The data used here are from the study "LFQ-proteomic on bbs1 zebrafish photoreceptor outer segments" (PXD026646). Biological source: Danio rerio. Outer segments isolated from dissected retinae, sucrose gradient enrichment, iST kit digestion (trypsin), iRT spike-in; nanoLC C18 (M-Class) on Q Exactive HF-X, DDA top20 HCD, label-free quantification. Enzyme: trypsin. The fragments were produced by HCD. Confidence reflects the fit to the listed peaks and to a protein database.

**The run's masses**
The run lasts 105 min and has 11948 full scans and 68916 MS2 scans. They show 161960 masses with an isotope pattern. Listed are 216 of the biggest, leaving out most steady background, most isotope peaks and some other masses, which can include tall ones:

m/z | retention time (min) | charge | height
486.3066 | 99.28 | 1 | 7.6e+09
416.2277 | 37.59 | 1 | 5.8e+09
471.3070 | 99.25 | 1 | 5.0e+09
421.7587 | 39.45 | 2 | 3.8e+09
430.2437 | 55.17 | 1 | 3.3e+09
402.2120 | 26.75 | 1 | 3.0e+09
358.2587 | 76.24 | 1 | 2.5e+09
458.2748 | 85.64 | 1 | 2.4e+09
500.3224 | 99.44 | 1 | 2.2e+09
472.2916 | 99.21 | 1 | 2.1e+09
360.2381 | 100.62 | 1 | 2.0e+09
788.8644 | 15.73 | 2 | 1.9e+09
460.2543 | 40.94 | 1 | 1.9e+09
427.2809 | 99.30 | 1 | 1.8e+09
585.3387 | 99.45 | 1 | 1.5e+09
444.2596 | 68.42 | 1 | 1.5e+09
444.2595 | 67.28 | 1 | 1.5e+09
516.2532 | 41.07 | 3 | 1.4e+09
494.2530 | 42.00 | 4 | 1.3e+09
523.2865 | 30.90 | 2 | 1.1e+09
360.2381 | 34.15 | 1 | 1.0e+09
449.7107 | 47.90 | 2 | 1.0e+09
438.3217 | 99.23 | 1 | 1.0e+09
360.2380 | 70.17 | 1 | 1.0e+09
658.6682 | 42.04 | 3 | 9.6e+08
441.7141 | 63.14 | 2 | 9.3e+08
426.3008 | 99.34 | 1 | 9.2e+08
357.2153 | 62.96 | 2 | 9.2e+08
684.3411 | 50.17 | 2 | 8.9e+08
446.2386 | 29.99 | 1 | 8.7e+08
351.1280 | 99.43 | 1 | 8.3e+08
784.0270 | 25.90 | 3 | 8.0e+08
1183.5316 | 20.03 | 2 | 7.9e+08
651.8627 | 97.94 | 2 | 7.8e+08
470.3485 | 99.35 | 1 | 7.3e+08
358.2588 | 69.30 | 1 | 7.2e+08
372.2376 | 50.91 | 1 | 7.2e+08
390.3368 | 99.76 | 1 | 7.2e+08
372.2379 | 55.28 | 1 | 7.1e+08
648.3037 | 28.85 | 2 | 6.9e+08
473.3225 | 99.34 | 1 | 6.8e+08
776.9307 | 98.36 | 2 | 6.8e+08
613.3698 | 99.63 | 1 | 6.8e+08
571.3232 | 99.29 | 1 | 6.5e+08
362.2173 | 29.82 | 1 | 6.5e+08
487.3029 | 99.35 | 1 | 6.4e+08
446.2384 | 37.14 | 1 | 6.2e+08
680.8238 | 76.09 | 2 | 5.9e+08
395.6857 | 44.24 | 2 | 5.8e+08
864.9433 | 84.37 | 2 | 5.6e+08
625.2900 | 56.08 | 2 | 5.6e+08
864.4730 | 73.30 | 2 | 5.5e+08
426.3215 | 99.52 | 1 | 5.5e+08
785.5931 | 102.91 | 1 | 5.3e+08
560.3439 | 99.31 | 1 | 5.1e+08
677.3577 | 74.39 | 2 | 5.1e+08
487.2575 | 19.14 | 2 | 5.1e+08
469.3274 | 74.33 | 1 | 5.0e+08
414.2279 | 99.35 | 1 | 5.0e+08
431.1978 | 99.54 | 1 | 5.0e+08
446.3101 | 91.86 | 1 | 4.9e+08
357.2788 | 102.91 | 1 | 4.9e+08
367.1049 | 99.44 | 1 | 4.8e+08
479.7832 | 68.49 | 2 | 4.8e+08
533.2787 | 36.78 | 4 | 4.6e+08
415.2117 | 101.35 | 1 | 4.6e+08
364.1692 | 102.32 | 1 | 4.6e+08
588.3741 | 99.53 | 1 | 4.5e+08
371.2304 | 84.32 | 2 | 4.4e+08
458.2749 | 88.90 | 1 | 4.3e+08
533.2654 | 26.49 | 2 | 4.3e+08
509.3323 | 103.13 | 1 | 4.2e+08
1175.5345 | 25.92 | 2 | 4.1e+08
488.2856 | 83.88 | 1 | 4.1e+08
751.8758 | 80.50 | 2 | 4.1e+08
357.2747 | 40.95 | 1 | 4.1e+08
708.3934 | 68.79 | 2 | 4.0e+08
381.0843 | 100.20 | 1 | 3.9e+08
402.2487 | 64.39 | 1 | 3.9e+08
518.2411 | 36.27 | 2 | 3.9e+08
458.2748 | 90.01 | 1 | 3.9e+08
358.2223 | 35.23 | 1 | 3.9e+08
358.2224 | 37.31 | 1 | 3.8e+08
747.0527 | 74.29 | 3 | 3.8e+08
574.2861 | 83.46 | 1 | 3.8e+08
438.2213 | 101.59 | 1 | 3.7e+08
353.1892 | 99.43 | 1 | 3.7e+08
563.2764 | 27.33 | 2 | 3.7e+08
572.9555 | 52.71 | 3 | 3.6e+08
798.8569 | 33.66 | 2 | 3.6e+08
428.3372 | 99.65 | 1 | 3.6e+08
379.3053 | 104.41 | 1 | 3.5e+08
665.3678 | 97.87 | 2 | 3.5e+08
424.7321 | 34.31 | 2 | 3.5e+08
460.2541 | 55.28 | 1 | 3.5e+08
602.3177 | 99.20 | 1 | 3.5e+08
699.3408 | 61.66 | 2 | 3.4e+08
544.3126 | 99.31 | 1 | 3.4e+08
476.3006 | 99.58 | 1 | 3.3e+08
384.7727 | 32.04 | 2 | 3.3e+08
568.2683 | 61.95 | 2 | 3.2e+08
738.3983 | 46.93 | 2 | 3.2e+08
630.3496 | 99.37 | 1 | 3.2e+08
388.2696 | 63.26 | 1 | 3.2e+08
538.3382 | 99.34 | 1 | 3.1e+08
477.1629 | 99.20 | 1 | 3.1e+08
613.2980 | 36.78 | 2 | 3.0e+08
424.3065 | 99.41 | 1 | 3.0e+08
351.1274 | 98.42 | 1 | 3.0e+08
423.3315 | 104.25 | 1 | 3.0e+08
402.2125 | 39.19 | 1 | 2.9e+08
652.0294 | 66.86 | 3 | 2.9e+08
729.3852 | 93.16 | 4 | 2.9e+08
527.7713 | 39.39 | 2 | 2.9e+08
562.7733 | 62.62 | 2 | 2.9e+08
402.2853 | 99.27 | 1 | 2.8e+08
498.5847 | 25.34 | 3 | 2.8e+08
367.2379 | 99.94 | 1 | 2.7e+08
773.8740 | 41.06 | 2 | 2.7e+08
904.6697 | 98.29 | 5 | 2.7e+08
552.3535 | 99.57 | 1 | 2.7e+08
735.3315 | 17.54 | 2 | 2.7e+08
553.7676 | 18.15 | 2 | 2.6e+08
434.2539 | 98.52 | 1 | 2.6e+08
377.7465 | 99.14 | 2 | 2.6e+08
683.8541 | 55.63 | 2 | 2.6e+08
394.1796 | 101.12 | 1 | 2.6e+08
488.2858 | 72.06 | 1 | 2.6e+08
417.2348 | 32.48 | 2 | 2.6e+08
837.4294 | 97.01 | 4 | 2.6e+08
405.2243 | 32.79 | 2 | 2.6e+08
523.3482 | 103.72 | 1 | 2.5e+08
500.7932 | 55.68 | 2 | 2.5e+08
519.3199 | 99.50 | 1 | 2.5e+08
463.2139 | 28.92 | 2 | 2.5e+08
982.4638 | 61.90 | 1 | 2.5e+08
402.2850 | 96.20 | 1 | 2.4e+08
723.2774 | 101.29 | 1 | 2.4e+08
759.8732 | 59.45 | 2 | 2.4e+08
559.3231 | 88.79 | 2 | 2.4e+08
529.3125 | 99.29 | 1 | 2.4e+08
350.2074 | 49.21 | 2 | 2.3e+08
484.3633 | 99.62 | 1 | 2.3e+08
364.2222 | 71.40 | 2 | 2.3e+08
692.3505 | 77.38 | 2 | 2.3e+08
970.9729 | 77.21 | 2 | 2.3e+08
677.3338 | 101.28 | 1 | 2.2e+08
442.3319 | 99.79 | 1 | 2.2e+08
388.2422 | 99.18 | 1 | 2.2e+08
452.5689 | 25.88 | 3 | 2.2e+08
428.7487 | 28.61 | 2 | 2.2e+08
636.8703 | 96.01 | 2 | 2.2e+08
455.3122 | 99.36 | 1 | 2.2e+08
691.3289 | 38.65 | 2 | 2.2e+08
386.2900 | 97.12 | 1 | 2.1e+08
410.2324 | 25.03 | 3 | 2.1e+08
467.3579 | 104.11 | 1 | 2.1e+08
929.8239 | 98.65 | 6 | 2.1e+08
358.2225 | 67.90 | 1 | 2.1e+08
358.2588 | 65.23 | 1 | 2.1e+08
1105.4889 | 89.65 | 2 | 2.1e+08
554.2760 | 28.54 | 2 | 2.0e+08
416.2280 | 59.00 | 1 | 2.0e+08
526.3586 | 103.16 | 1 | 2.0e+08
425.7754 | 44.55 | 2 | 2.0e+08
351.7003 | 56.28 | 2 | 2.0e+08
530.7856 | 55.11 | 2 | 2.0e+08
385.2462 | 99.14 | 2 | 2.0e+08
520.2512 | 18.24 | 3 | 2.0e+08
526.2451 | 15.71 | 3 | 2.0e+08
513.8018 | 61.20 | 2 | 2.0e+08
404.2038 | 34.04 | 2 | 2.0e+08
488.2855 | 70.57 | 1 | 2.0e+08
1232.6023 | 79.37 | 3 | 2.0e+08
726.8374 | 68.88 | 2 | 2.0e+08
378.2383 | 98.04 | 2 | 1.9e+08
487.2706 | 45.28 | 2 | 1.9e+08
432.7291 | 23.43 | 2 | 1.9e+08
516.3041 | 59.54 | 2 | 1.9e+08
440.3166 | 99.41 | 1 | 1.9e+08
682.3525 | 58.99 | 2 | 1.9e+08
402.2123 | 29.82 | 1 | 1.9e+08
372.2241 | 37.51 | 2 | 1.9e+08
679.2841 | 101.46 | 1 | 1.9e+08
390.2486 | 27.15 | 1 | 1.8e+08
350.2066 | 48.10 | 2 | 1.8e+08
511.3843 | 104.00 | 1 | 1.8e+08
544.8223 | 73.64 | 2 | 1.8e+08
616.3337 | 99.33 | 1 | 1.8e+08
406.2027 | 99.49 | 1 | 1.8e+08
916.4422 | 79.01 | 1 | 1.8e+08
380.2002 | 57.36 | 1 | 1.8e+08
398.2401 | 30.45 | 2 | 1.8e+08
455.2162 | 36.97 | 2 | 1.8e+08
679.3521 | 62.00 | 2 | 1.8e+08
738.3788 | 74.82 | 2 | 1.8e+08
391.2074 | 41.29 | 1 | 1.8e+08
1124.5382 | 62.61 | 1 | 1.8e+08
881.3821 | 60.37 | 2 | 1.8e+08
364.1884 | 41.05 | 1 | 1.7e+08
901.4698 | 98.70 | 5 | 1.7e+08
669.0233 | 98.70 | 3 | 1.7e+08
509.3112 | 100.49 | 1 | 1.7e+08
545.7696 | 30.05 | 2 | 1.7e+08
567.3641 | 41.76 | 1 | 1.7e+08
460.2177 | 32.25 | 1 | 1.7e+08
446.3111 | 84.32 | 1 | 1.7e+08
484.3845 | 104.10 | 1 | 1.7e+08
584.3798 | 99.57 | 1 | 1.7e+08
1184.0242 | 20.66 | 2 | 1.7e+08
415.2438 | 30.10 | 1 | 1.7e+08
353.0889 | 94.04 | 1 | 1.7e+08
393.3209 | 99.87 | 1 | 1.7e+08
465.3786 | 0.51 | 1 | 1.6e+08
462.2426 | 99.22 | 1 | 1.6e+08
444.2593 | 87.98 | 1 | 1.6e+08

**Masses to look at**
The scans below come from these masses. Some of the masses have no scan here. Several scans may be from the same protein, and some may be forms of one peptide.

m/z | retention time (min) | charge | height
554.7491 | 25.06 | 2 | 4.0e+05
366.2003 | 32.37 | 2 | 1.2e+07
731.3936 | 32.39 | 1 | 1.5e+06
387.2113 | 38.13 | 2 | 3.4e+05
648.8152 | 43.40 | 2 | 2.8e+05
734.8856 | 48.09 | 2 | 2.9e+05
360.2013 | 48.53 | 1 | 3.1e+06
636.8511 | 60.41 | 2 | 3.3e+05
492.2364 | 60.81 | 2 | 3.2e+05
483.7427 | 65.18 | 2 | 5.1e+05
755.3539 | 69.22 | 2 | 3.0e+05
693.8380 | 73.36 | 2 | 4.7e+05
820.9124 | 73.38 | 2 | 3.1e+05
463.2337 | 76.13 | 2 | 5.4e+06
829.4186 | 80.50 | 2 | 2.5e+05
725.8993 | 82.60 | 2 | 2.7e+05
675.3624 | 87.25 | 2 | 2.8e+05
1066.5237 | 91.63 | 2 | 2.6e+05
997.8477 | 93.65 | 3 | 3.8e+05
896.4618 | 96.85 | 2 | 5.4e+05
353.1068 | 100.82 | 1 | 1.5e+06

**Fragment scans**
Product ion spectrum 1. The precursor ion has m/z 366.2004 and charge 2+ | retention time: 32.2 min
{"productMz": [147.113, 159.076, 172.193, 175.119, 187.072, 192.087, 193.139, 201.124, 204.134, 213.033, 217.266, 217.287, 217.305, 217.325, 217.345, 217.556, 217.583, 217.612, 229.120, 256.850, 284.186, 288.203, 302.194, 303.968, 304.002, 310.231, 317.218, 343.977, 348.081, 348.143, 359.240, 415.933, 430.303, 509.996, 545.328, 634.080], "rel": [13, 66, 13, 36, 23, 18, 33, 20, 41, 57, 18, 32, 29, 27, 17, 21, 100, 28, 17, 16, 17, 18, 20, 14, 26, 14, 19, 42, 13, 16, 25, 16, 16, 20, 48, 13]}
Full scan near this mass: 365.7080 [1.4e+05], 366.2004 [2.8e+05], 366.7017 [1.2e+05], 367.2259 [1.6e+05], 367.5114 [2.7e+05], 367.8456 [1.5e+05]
Assignments: 147.113 y1 +K, 204.134 y2 +G, 317.218 y3 +L, 430.303 y4 +I, 545.328 y5 +D, 187.072 b2 +DA, 159.076 a2
Best candidate: DADILGK - 0.95
Source protein: 10 kDa heat shock protein, mitochondrial (hspe1, Q6IQI7)

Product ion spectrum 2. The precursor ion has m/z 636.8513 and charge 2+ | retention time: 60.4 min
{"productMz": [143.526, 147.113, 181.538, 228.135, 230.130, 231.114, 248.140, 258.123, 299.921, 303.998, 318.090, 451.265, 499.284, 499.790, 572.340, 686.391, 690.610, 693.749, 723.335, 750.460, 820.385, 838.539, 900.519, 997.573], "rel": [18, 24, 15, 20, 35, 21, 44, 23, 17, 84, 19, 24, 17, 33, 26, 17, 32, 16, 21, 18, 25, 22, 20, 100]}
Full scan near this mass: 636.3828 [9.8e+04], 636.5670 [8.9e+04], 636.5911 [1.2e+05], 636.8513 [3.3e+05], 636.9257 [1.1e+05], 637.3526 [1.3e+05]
Assignments: 147.113 y1 +K, 572.340 y6, 686.391 y7 +N, 900.519 y9 +TI, 997.573 y10 +P, 499.284 y10^2, 258.123 b2-18, 248.140 a2
Best candidate: QFPTINPATGVK - 0.90
Source protein: Aldehyde dehydrogenase 1 family member A3 (aldh1a3, Q0H2G3)

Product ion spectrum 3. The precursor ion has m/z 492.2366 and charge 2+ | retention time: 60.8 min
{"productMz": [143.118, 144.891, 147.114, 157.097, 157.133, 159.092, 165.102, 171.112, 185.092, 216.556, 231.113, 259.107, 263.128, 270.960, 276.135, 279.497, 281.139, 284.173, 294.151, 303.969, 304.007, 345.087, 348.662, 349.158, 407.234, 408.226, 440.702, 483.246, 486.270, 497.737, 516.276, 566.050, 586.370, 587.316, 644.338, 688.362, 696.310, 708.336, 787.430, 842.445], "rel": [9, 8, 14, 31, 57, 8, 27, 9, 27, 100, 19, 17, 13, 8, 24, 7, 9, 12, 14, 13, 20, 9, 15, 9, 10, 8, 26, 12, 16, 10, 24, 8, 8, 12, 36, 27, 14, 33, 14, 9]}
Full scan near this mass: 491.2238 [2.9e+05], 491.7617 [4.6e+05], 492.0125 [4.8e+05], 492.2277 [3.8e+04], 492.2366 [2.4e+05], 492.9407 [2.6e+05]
Assignments: 147.114 y1 +K, 294.151 y2 +M(ox), 407.234 y3 +I, 708.336 y5 +WD, 276.135 b2 +FQ, 259.107 b2-17, 159.092 Imm-W
Best candidate: FQWDIM(ox)K - 0.95
Source protein: Leucine--tRNA ligase, cytoplasmic (lars1b, A0AC58IBG7)
Probable co-eluting peptide: AIPSPFQHADIVTTTTHK (4+, m/z 491.76): 284.173 y2, 486.270 y4, 587.316 y5, 688.362 y6, 787.430 y7

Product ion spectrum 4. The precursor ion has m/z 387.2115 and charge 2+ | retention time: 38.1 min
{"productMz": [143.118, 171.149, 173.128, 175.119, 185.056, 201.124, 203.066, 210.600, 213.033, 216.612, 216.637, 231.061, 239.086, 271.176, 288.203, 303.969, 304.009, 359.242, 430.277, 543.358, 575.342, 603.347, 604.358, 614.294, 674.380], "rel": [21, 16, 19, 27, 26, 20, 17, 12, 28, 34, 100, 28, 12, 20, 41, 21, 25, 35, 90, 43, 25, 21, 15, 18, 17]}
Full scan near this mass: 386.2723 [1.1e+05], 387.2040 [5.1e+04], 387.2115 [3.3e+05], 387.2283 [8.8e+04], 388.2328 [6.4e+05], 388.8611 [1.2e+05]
Assignments: 175.119 y1 +R, 288.203 y2 +L, 359.242 y3 +A, 430.277 y4 +A, 543.358 y5 +I, 231.061 b2 +DD, 271.176 y2-17, 203.066 a2
Best candidate: DDIAALR - 0.70; alternatively DDLAALR - 0.25
The I/L forms fit the peaks equally well.
Source protein: Leucine--tRNA ligase, cytoplasmic (lars1b, A0AC58IBG7)

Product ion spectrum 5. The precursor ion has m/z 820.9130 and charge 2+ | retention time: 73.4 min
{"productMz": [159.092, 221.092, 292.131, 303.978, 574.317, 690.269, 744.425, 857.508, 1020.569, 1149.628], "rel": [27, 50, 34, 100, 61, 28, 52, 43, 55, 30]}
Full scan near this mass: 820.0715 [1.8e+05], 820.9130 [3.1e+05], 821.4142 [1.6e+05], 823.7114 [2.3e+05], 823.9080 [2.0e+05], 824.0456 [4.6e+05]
Assignments: 574.317 y5, 744.425 y7 +GI, 857.508 y8 +L, 1020.569 y9 +Y, 1149.628 y10 +E, 221.092 b2 +YG, 292.131 b3 +A
Best candidate: YGAEAEYLGIGLEQK - 0.99
Source protein: Uncharacterized protein ces2b (ces2b, A0A8M9PZ17)

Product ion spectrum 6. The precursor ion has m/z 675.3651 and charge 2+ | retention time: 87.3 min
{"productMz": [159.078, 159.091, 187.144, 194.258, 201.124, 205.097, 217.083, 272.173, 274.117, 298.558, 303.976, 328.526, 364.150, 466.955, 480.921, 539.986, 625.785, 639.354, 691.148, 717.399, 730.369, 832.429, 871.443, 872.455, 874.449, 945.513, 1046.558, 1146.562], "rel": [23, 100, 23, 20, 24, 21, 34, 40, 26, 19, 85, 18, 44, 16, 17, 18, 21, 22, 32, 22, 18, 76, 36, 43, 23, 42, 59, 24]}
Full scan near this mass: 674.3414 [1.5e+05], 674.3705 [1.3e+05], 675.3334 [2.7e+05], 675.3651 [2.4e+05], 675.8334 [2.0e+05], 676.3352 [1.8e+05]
Assignments: 272.173 y2 +PR, 717.399 y6, 832.429 y7 +D, 945.513 y8 +I, 1046.558 y9 +T, 205.097 b2 +FG
Best candidate: FGVTIDGQFLPR - 0.99
Source protein: Uncharacterized protein ces2b (ces2b, A0A8M9PZ17)

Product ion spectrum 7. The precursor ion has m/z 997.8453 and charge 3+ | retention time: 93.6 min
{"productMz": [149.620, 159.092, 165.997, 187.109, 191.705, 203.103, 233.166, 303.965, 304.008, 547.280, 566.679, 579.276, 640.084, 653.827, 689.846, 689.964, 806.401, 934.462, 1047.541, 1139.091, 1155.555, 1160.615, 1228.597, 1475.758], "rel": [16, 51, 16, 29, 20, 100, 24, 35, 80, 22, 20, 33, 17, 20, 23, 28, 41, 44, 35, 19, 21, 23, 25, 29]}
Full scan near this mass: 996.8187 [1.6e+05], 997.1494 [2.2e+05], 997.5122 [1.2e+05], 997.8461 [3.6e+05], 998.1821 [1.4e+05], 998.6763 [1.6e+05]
Assignments: none
Best candidate: unassigned

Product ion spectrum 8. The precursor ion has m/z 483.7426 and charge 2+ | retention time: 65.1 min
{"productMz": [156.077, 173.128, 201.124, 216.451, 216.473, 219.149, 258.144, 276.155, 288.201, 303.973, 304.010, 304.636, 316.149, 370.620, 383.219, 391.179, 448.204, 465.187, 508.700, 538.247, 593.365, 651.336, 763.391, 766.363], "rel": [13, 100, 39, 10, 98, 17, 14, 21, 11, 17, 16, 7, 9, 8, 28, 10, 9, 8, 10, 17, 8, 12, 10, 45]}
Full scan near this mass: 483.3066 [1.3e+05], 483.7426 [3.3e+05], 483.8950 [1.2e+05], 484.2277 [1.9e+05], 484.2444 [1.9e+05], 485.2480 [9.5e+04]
Assignments: 276.155 y2 +EK, 391.179 y3 +D, 538.247 y4 +F, 651.336 y5 +I, 766.363 y6 +D, 201.124 b2 +SL, 316.149 b3 +D, 258.144 y2-18, 173.128 a2
Best candidate: SLDIFDEK - 0.99
Source protein: Cyclin-Y-like protein 1 (ccnyl1, Q08CI4)

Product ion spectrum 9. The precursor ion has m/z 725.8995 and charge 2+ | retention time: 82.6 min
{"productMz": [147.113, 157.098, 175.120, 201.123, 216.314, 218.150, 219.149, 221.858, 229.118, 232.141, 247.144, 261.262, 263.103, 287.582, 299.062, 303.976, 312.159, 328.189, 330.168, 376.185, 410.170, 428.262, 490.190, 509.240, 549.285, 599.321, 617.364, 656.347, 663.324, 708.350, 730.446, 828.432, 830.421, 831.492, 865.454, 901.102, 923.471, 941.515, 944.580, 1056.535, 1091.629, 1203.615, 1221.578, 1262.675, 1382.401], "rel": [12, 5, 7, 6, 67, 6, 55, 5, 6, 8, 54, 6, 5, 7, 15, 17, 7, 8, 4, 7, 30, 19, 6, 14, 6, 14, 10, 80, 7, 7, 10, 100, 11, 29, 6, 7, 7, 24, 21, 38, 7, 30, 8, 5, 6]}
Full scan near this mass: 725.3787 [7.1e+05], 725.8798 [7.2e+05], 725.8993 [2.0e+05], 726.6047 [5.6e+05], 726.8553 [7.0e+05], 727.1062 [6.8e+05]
Assignments: 147.113 y1 +K, 218.150 y2 +A, 617.364 y6, 730.446 y7 +L, 831.492 y8 +T, 944.580 y9 +L, 1091.629 y10 +F, 201.123 y2-17, 490.190 b5-17
Best candidate: STGNFLTLSQAIAK - 0.90
Source protein: Leucine--tRNA ligase, cytoplasmic (lars1b, A0AC58IBG7)
Probable co-eluting peptide: VFFDLTAGGNPVGR (2+, m/z 725.38): 175.120 y1, 232.141 y2, 247.144 b2, 428.262 y4, 509.240 b4, 656.347 y7, 828.432 y9, 941.515 y10, 1203.615 y12

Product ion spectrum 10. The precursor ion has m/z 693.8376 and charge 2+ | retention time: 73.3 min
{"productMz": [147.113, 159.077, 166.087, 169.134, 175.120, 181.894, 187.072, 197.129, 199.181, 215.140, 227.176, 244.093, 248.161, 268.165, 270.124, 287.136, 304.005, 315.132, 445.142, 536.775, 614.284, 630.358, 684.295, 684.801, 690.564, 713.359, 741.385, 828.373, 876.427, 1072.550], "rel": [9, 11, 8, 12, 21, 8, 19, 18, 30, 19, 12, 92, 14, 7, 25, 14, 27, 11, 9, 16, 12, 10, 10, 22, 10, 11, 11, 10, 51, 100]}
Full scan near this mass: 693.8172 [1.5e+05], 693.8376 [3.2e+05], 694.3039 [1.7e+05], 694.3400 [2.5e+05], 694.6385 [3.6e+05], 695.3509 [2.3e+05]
Assignments: 175.120 y1 +R, 614.284 y4 +YEF, 713.359 y5 +V, 876.427 y6 +Y, 1072.550 y8 +PV, 536.775 y8^2, 187.072 b2 +DA, 244.093 b3 +G, 315.132 b4 +A, 159.077 a2, 287.136 a4, 169.134 int(PV-28), 197.129 int(PV), 268.165 int(APV)
Best candidate: DAGAPVYVYEFR - 0.99
Source protein: Uncharacterized protein ces2b (ces2b, A0A8M9PZ17)

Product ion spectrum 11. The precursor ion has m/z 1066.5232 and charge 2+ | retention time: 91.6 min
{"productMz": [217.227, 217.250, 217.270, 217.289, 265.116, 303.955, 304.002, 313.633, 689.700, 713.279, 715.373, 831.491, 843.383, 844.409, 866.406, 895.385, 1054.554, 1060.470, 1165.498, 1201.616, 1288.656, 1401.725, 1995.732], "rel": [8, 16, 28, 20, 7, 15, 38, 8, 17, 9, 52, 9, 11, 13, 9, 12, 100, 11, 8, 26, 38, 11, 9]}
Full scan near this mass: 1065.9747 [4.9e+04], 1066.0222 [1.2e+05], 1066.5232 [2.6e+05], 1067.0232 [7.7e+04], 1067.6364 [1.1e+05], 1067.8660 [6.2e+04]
Assignments: 715.373 y6, 844.409 y7 +E, 1054.554 y9 +PL, 1201.616 y10 +F, 1288.656 y11 +S, 1401.725 y12 +L, 843.383 b8, 713.279 b7-17, 1060.470 b10-17
Best candidate: SLADDNNLSFPLEPLSNER selected as M+1 - 0.90
Source protein: Cyclin-Y-like protein 1 (ccnyl1, Q08CI4)

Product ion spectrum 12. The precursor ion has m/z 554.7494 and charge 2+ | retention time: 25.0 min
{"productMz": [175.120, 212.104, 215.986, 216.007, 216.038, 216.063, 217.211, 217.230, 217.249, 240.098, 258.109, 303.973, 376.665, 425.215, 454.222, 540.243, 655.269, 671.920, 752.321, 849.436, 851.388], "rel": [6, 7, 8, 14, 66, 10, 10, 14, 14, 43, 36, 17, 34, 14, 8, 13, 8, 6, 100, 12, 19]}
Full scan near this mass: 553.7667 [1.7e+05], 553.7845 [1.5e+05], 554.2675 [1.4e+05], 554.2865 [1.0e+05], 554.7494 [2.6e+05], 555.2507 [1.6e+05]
Assignments: 175.120 y1 +R, 425.215 y3 +YS, 540.243 y4 +D, 655.269 y5 +D, 752.321 y6 +P, 376.665 y6^2, 851.388 y7 +V, 258.109 b2 +EQ, 240.098 b2-18
Best candidate: EQVPDDYSR - 0.99
Source protein: Cyclin-Y-like protein 1 (ccnyl1, Q08CI4)

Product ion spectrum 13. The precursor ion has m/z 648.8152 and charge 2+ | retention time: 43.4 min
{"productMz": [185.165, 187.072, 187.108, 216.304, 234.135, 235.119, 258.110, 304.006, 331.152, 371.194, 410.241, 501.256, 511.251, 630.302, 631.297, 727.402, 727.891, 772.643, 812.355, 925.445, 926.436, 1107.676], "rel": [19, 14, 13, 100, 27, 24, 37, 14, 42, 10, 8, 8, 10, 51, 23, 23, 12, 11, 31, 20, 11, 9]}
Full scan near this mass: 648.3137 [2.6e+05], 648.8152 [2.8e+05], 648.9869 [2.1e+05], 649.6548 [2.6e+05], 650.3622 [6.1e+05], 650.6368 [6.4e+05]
Assignments: 812.355 y6, 925.445 y7 +I, 187.072 b2 +GE, 258.110 b3 +A, 371.194 b4 +L, 511.251 y8-17^2
Best candidate: GEALIYM(ox)EPEK selected as M+1 - 0.85
Source protein: Leucine--tRNA ligase, cytoplasmic (lars1b, A0AC58IBG7)

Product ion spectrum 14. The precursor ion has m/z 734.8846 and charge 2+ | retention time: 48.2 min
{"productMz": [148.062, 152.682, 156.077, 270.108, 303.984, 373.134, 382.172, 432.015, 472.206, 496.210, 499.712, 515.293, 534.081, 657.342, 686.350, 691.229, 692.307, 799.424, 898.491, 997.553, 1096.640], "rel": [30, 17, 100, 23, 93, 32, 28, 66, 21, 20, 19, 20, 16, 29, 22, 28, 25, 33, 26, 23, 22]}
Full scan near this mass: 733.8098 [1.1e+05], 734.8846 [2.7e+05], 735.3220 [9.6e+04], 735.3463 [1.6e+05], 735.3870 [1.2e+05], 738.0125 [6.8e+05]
Assignments: 686.350 y6, 799.424 y7 +L, 898.491 y8 +V, 997.553 y9 +V, 1096.640 y10 +V, 373.134 b3 +DEQ, 472.206 b4 +V
Best candidate: DEQVVVLHDSSLK - 0.90
Source protein: Lysophospholipase D GDPD1 isoform X1 (gdpd1, A0AC58HAR6)

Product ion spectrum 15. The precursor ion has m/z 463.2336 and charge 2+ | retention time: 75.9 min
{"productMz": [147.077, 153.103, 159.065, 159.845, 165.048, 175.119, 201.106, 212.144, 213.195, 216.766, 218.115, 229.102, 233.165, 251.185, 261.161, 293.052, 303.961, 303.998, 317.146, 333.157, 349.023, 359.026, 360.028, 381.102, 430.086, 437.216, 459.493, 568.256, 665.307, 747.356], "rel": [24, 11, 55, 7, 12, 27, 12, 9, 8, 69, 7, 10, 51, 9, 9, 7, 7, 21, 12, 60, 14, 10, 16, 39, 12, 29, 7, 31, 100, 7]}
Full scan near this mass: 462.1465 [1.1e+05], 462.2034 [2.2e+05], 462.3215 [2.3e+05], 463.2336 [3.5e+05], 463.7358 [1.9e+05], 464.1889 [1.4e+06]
Assignments: 175.119 y1 +R, 437.216 y3 +FD, 568.256 y4 +M, 665.307 y5 +P, 333.157 y5^2, 261.161 b2 +FL, 233.165 a2, 201.106 int(PM-28), 229.102 int(PM)
Best candidate: FLPMFDR - 0.90
Source protein: 10 kDa heat shock protein, mitochondrial (hspe1, Q6IQI7)

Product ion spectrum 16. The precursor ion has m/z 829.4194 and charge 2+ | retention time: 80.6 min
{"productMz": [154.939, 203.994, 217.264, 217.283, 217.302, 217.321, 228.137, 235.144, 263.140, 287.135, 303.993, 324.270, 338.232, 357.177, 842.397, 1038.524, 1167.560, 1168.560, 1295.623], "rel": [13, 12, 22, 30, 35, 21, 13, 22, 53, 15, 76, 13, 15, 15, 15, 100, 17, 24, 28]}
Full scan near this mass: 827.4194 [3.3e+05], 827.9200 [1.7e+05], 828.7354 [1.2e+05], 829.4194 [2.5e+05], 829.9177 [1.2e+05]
Assignments: 842.397 y6, 1038.524 y8 +PV, 1167.560 y9 +E, 1295.623 y10 +Q, 263.140 b2 +VY, 235.144 a2, 357.177 int(VQE), 1168.560 y9 M+1
Best candidate: VYVQEPVYEEFVR selected as M+1 - 0.90
Source protein: Aldehyde dehydrogenase 1 family member A3 (aldh1a3, Q0H2G3)

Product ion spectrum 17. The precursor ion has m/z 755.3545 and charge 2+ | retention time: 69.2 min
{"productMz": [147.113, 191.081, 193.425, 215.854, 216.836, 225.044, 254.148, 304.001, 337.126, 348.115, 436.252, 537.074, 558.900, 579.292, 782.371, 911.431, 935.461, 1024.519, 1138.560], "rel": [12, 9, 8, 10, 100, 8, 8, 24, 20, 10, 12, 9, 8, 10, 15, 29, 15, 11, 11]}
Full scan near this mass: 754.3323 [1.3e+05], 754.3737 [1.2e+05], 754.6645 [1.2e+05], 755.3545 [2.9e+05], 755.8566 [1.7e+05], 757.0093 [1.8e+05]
Assignments: 147.113 y1 +K, 436.252 y4 +AAF, 782.371 y7 +NTM, 911.431 y8 +E, 1024.519 y9 +L, 1138.560 y10 +N
Best candidate: GGAGENLENTMAAFK - 0.90
Source protein: Lysophospholipase D GDPD1 isoform X1 (gdpd1, A0AC58HAR6)

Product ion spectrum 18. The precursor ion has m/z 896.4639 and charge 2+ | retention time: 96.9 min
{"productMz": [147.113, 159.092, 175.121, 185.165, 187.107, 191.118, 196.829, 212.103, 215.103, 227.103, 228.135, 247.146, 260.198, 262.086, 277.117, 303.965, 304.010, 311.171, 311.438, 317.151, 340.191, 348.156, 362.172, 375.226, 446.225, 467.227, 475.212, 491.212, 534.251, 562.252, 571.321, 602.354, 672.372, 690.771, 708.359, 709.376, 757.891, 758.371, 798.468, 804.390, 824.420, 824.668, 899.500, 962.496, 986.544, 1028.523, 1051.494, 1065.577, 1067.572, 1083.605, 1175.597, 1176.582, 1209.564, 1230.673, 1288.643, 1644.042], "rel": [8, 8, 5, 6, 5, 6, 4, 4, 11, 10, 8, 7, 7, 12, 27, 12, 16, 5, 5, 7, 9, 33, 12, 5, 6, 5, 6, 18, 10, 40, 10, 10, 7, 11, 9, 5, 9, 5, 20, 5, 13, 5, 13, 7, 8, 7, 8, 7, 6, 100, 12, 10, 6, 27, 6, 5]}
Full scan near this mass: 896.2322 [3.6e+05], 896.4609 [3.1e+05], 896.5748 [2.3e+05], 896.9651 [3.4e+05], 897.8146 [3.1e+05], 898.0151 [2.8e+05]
Assignments: 147.113 y1 +K, 260.198 y2 +I, 375.226 y3 +D, 602.354 y5 +NI, 798.468 y7 +PV, 986.544 y9 +ST, 1083.605 y10 +P, 1230.673 y11 +F, 215.103 b2 +DV, 362.172 b3 +F, 491.212 b4 +E, 562.252 b5 +A, 187.107 a2, 228.135 int(NI), 247.146 int(VF), 277.117 int(FE), 311.171 int(PVN), 348.156 int(FEA)
Best candidate: DVFEAFPSTPVNIDIK - 0.99
Source protein: Lysophospholipase D GDPD1 isoform X1 (gdpd1, A0AC58HAR6)

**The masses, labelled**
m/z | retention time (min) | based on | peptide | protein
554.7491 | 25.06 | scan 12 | EQVPDDYSR | ccnyl1
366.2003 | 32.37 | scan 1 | DADILGK | hspe1
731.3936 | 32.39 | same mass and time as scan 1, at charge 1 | DADILGK | hspe1
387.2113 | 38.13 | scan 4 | DDIAALR (I or L uncertain) | lars1b
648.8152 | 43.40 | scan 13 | GEALIYM(ox)EPEK selected as M+1 | lars1b
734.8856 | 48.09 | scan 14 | DEQVVVLHDSSLK | gdpd1
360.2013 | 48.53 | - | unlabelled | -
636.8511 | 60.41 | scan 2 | QFPTINPATGVK | aldh1a3
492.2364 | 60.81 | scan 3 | FQWDIM(ox)K | lars1b
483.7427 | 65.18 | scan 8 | SLDIFDEK | ccnyl1
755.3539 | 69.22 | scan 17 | GGAGENLENTMAAFK | gdpd1
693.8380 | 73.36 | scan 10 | DAGAPVYVYEFR | ces2b
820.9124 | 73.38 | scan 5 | YGAEAEYLGIGLEQK | ces2b
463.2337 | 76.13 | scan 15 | FLPMFDR | hspe1
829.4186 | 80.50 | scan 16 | VYVQEPVYEEFVR selected as M+1 | aldh1a3
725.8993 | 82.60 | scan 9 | STGNFLTLSQAIAK | lars1b
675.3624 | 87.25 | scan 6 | FGVTIDGQFLPR | ces2b
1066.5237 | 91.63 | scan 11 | SLADDNNLSFPLEPLSNER selected as M+1 | ccnyl1
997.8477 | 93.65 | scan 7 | unlabelled | -
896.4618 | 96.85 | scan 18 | DVFEAFPSTPVNIDIK | gdpd1
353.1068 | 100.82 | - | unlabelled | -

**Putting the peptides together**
- Scans 1 and 15: 2 peptides of 10 kDa heat shock protein, mitochondrial (hspe1, Q6IQI7). These scans cover residues 7-13 and 91-97 of its 100 residues.
- Scans 2 and 16: 2 peptides of Aldehyde dehydrogenase 1 family member A3 (aldh1a3, Q0H2G3). These scans cover residues 48-59 and 320-332 of its 513 residues.
- Scans 3, 4, 9 and 13: 4 peptides of Leucine--tRNA ligase, cytoplasmic (lars1b, A0AC58IBG7). These scans cover residues 157-163, 399-405, 503-513 and 721-734 of its 1176 residues.
- Scans 5, 6 and 10: 3 peptides of Uncharacterized protein ces2b (ces2b, A0A8M9PZ17). These scans cover residues 308-319, 426-437 and 1039-1053 of its 1611 residues.
- Scans 8, 11 and 12: 3 peptides of Cyclin-Y-like protein 1 (ccnyl1, Q08CI4). These scans cover residues 139-146, 153-161 and 278-296 of its 339 residues.
- Scans 14, 17 and 18: 3 peptides of Lysophospholipase D GDPD1 isoform X1 (gdpd1, A0AC58HAR6). These scans cover residues 45-59, 78-90 and 137-152 of its 318 residues.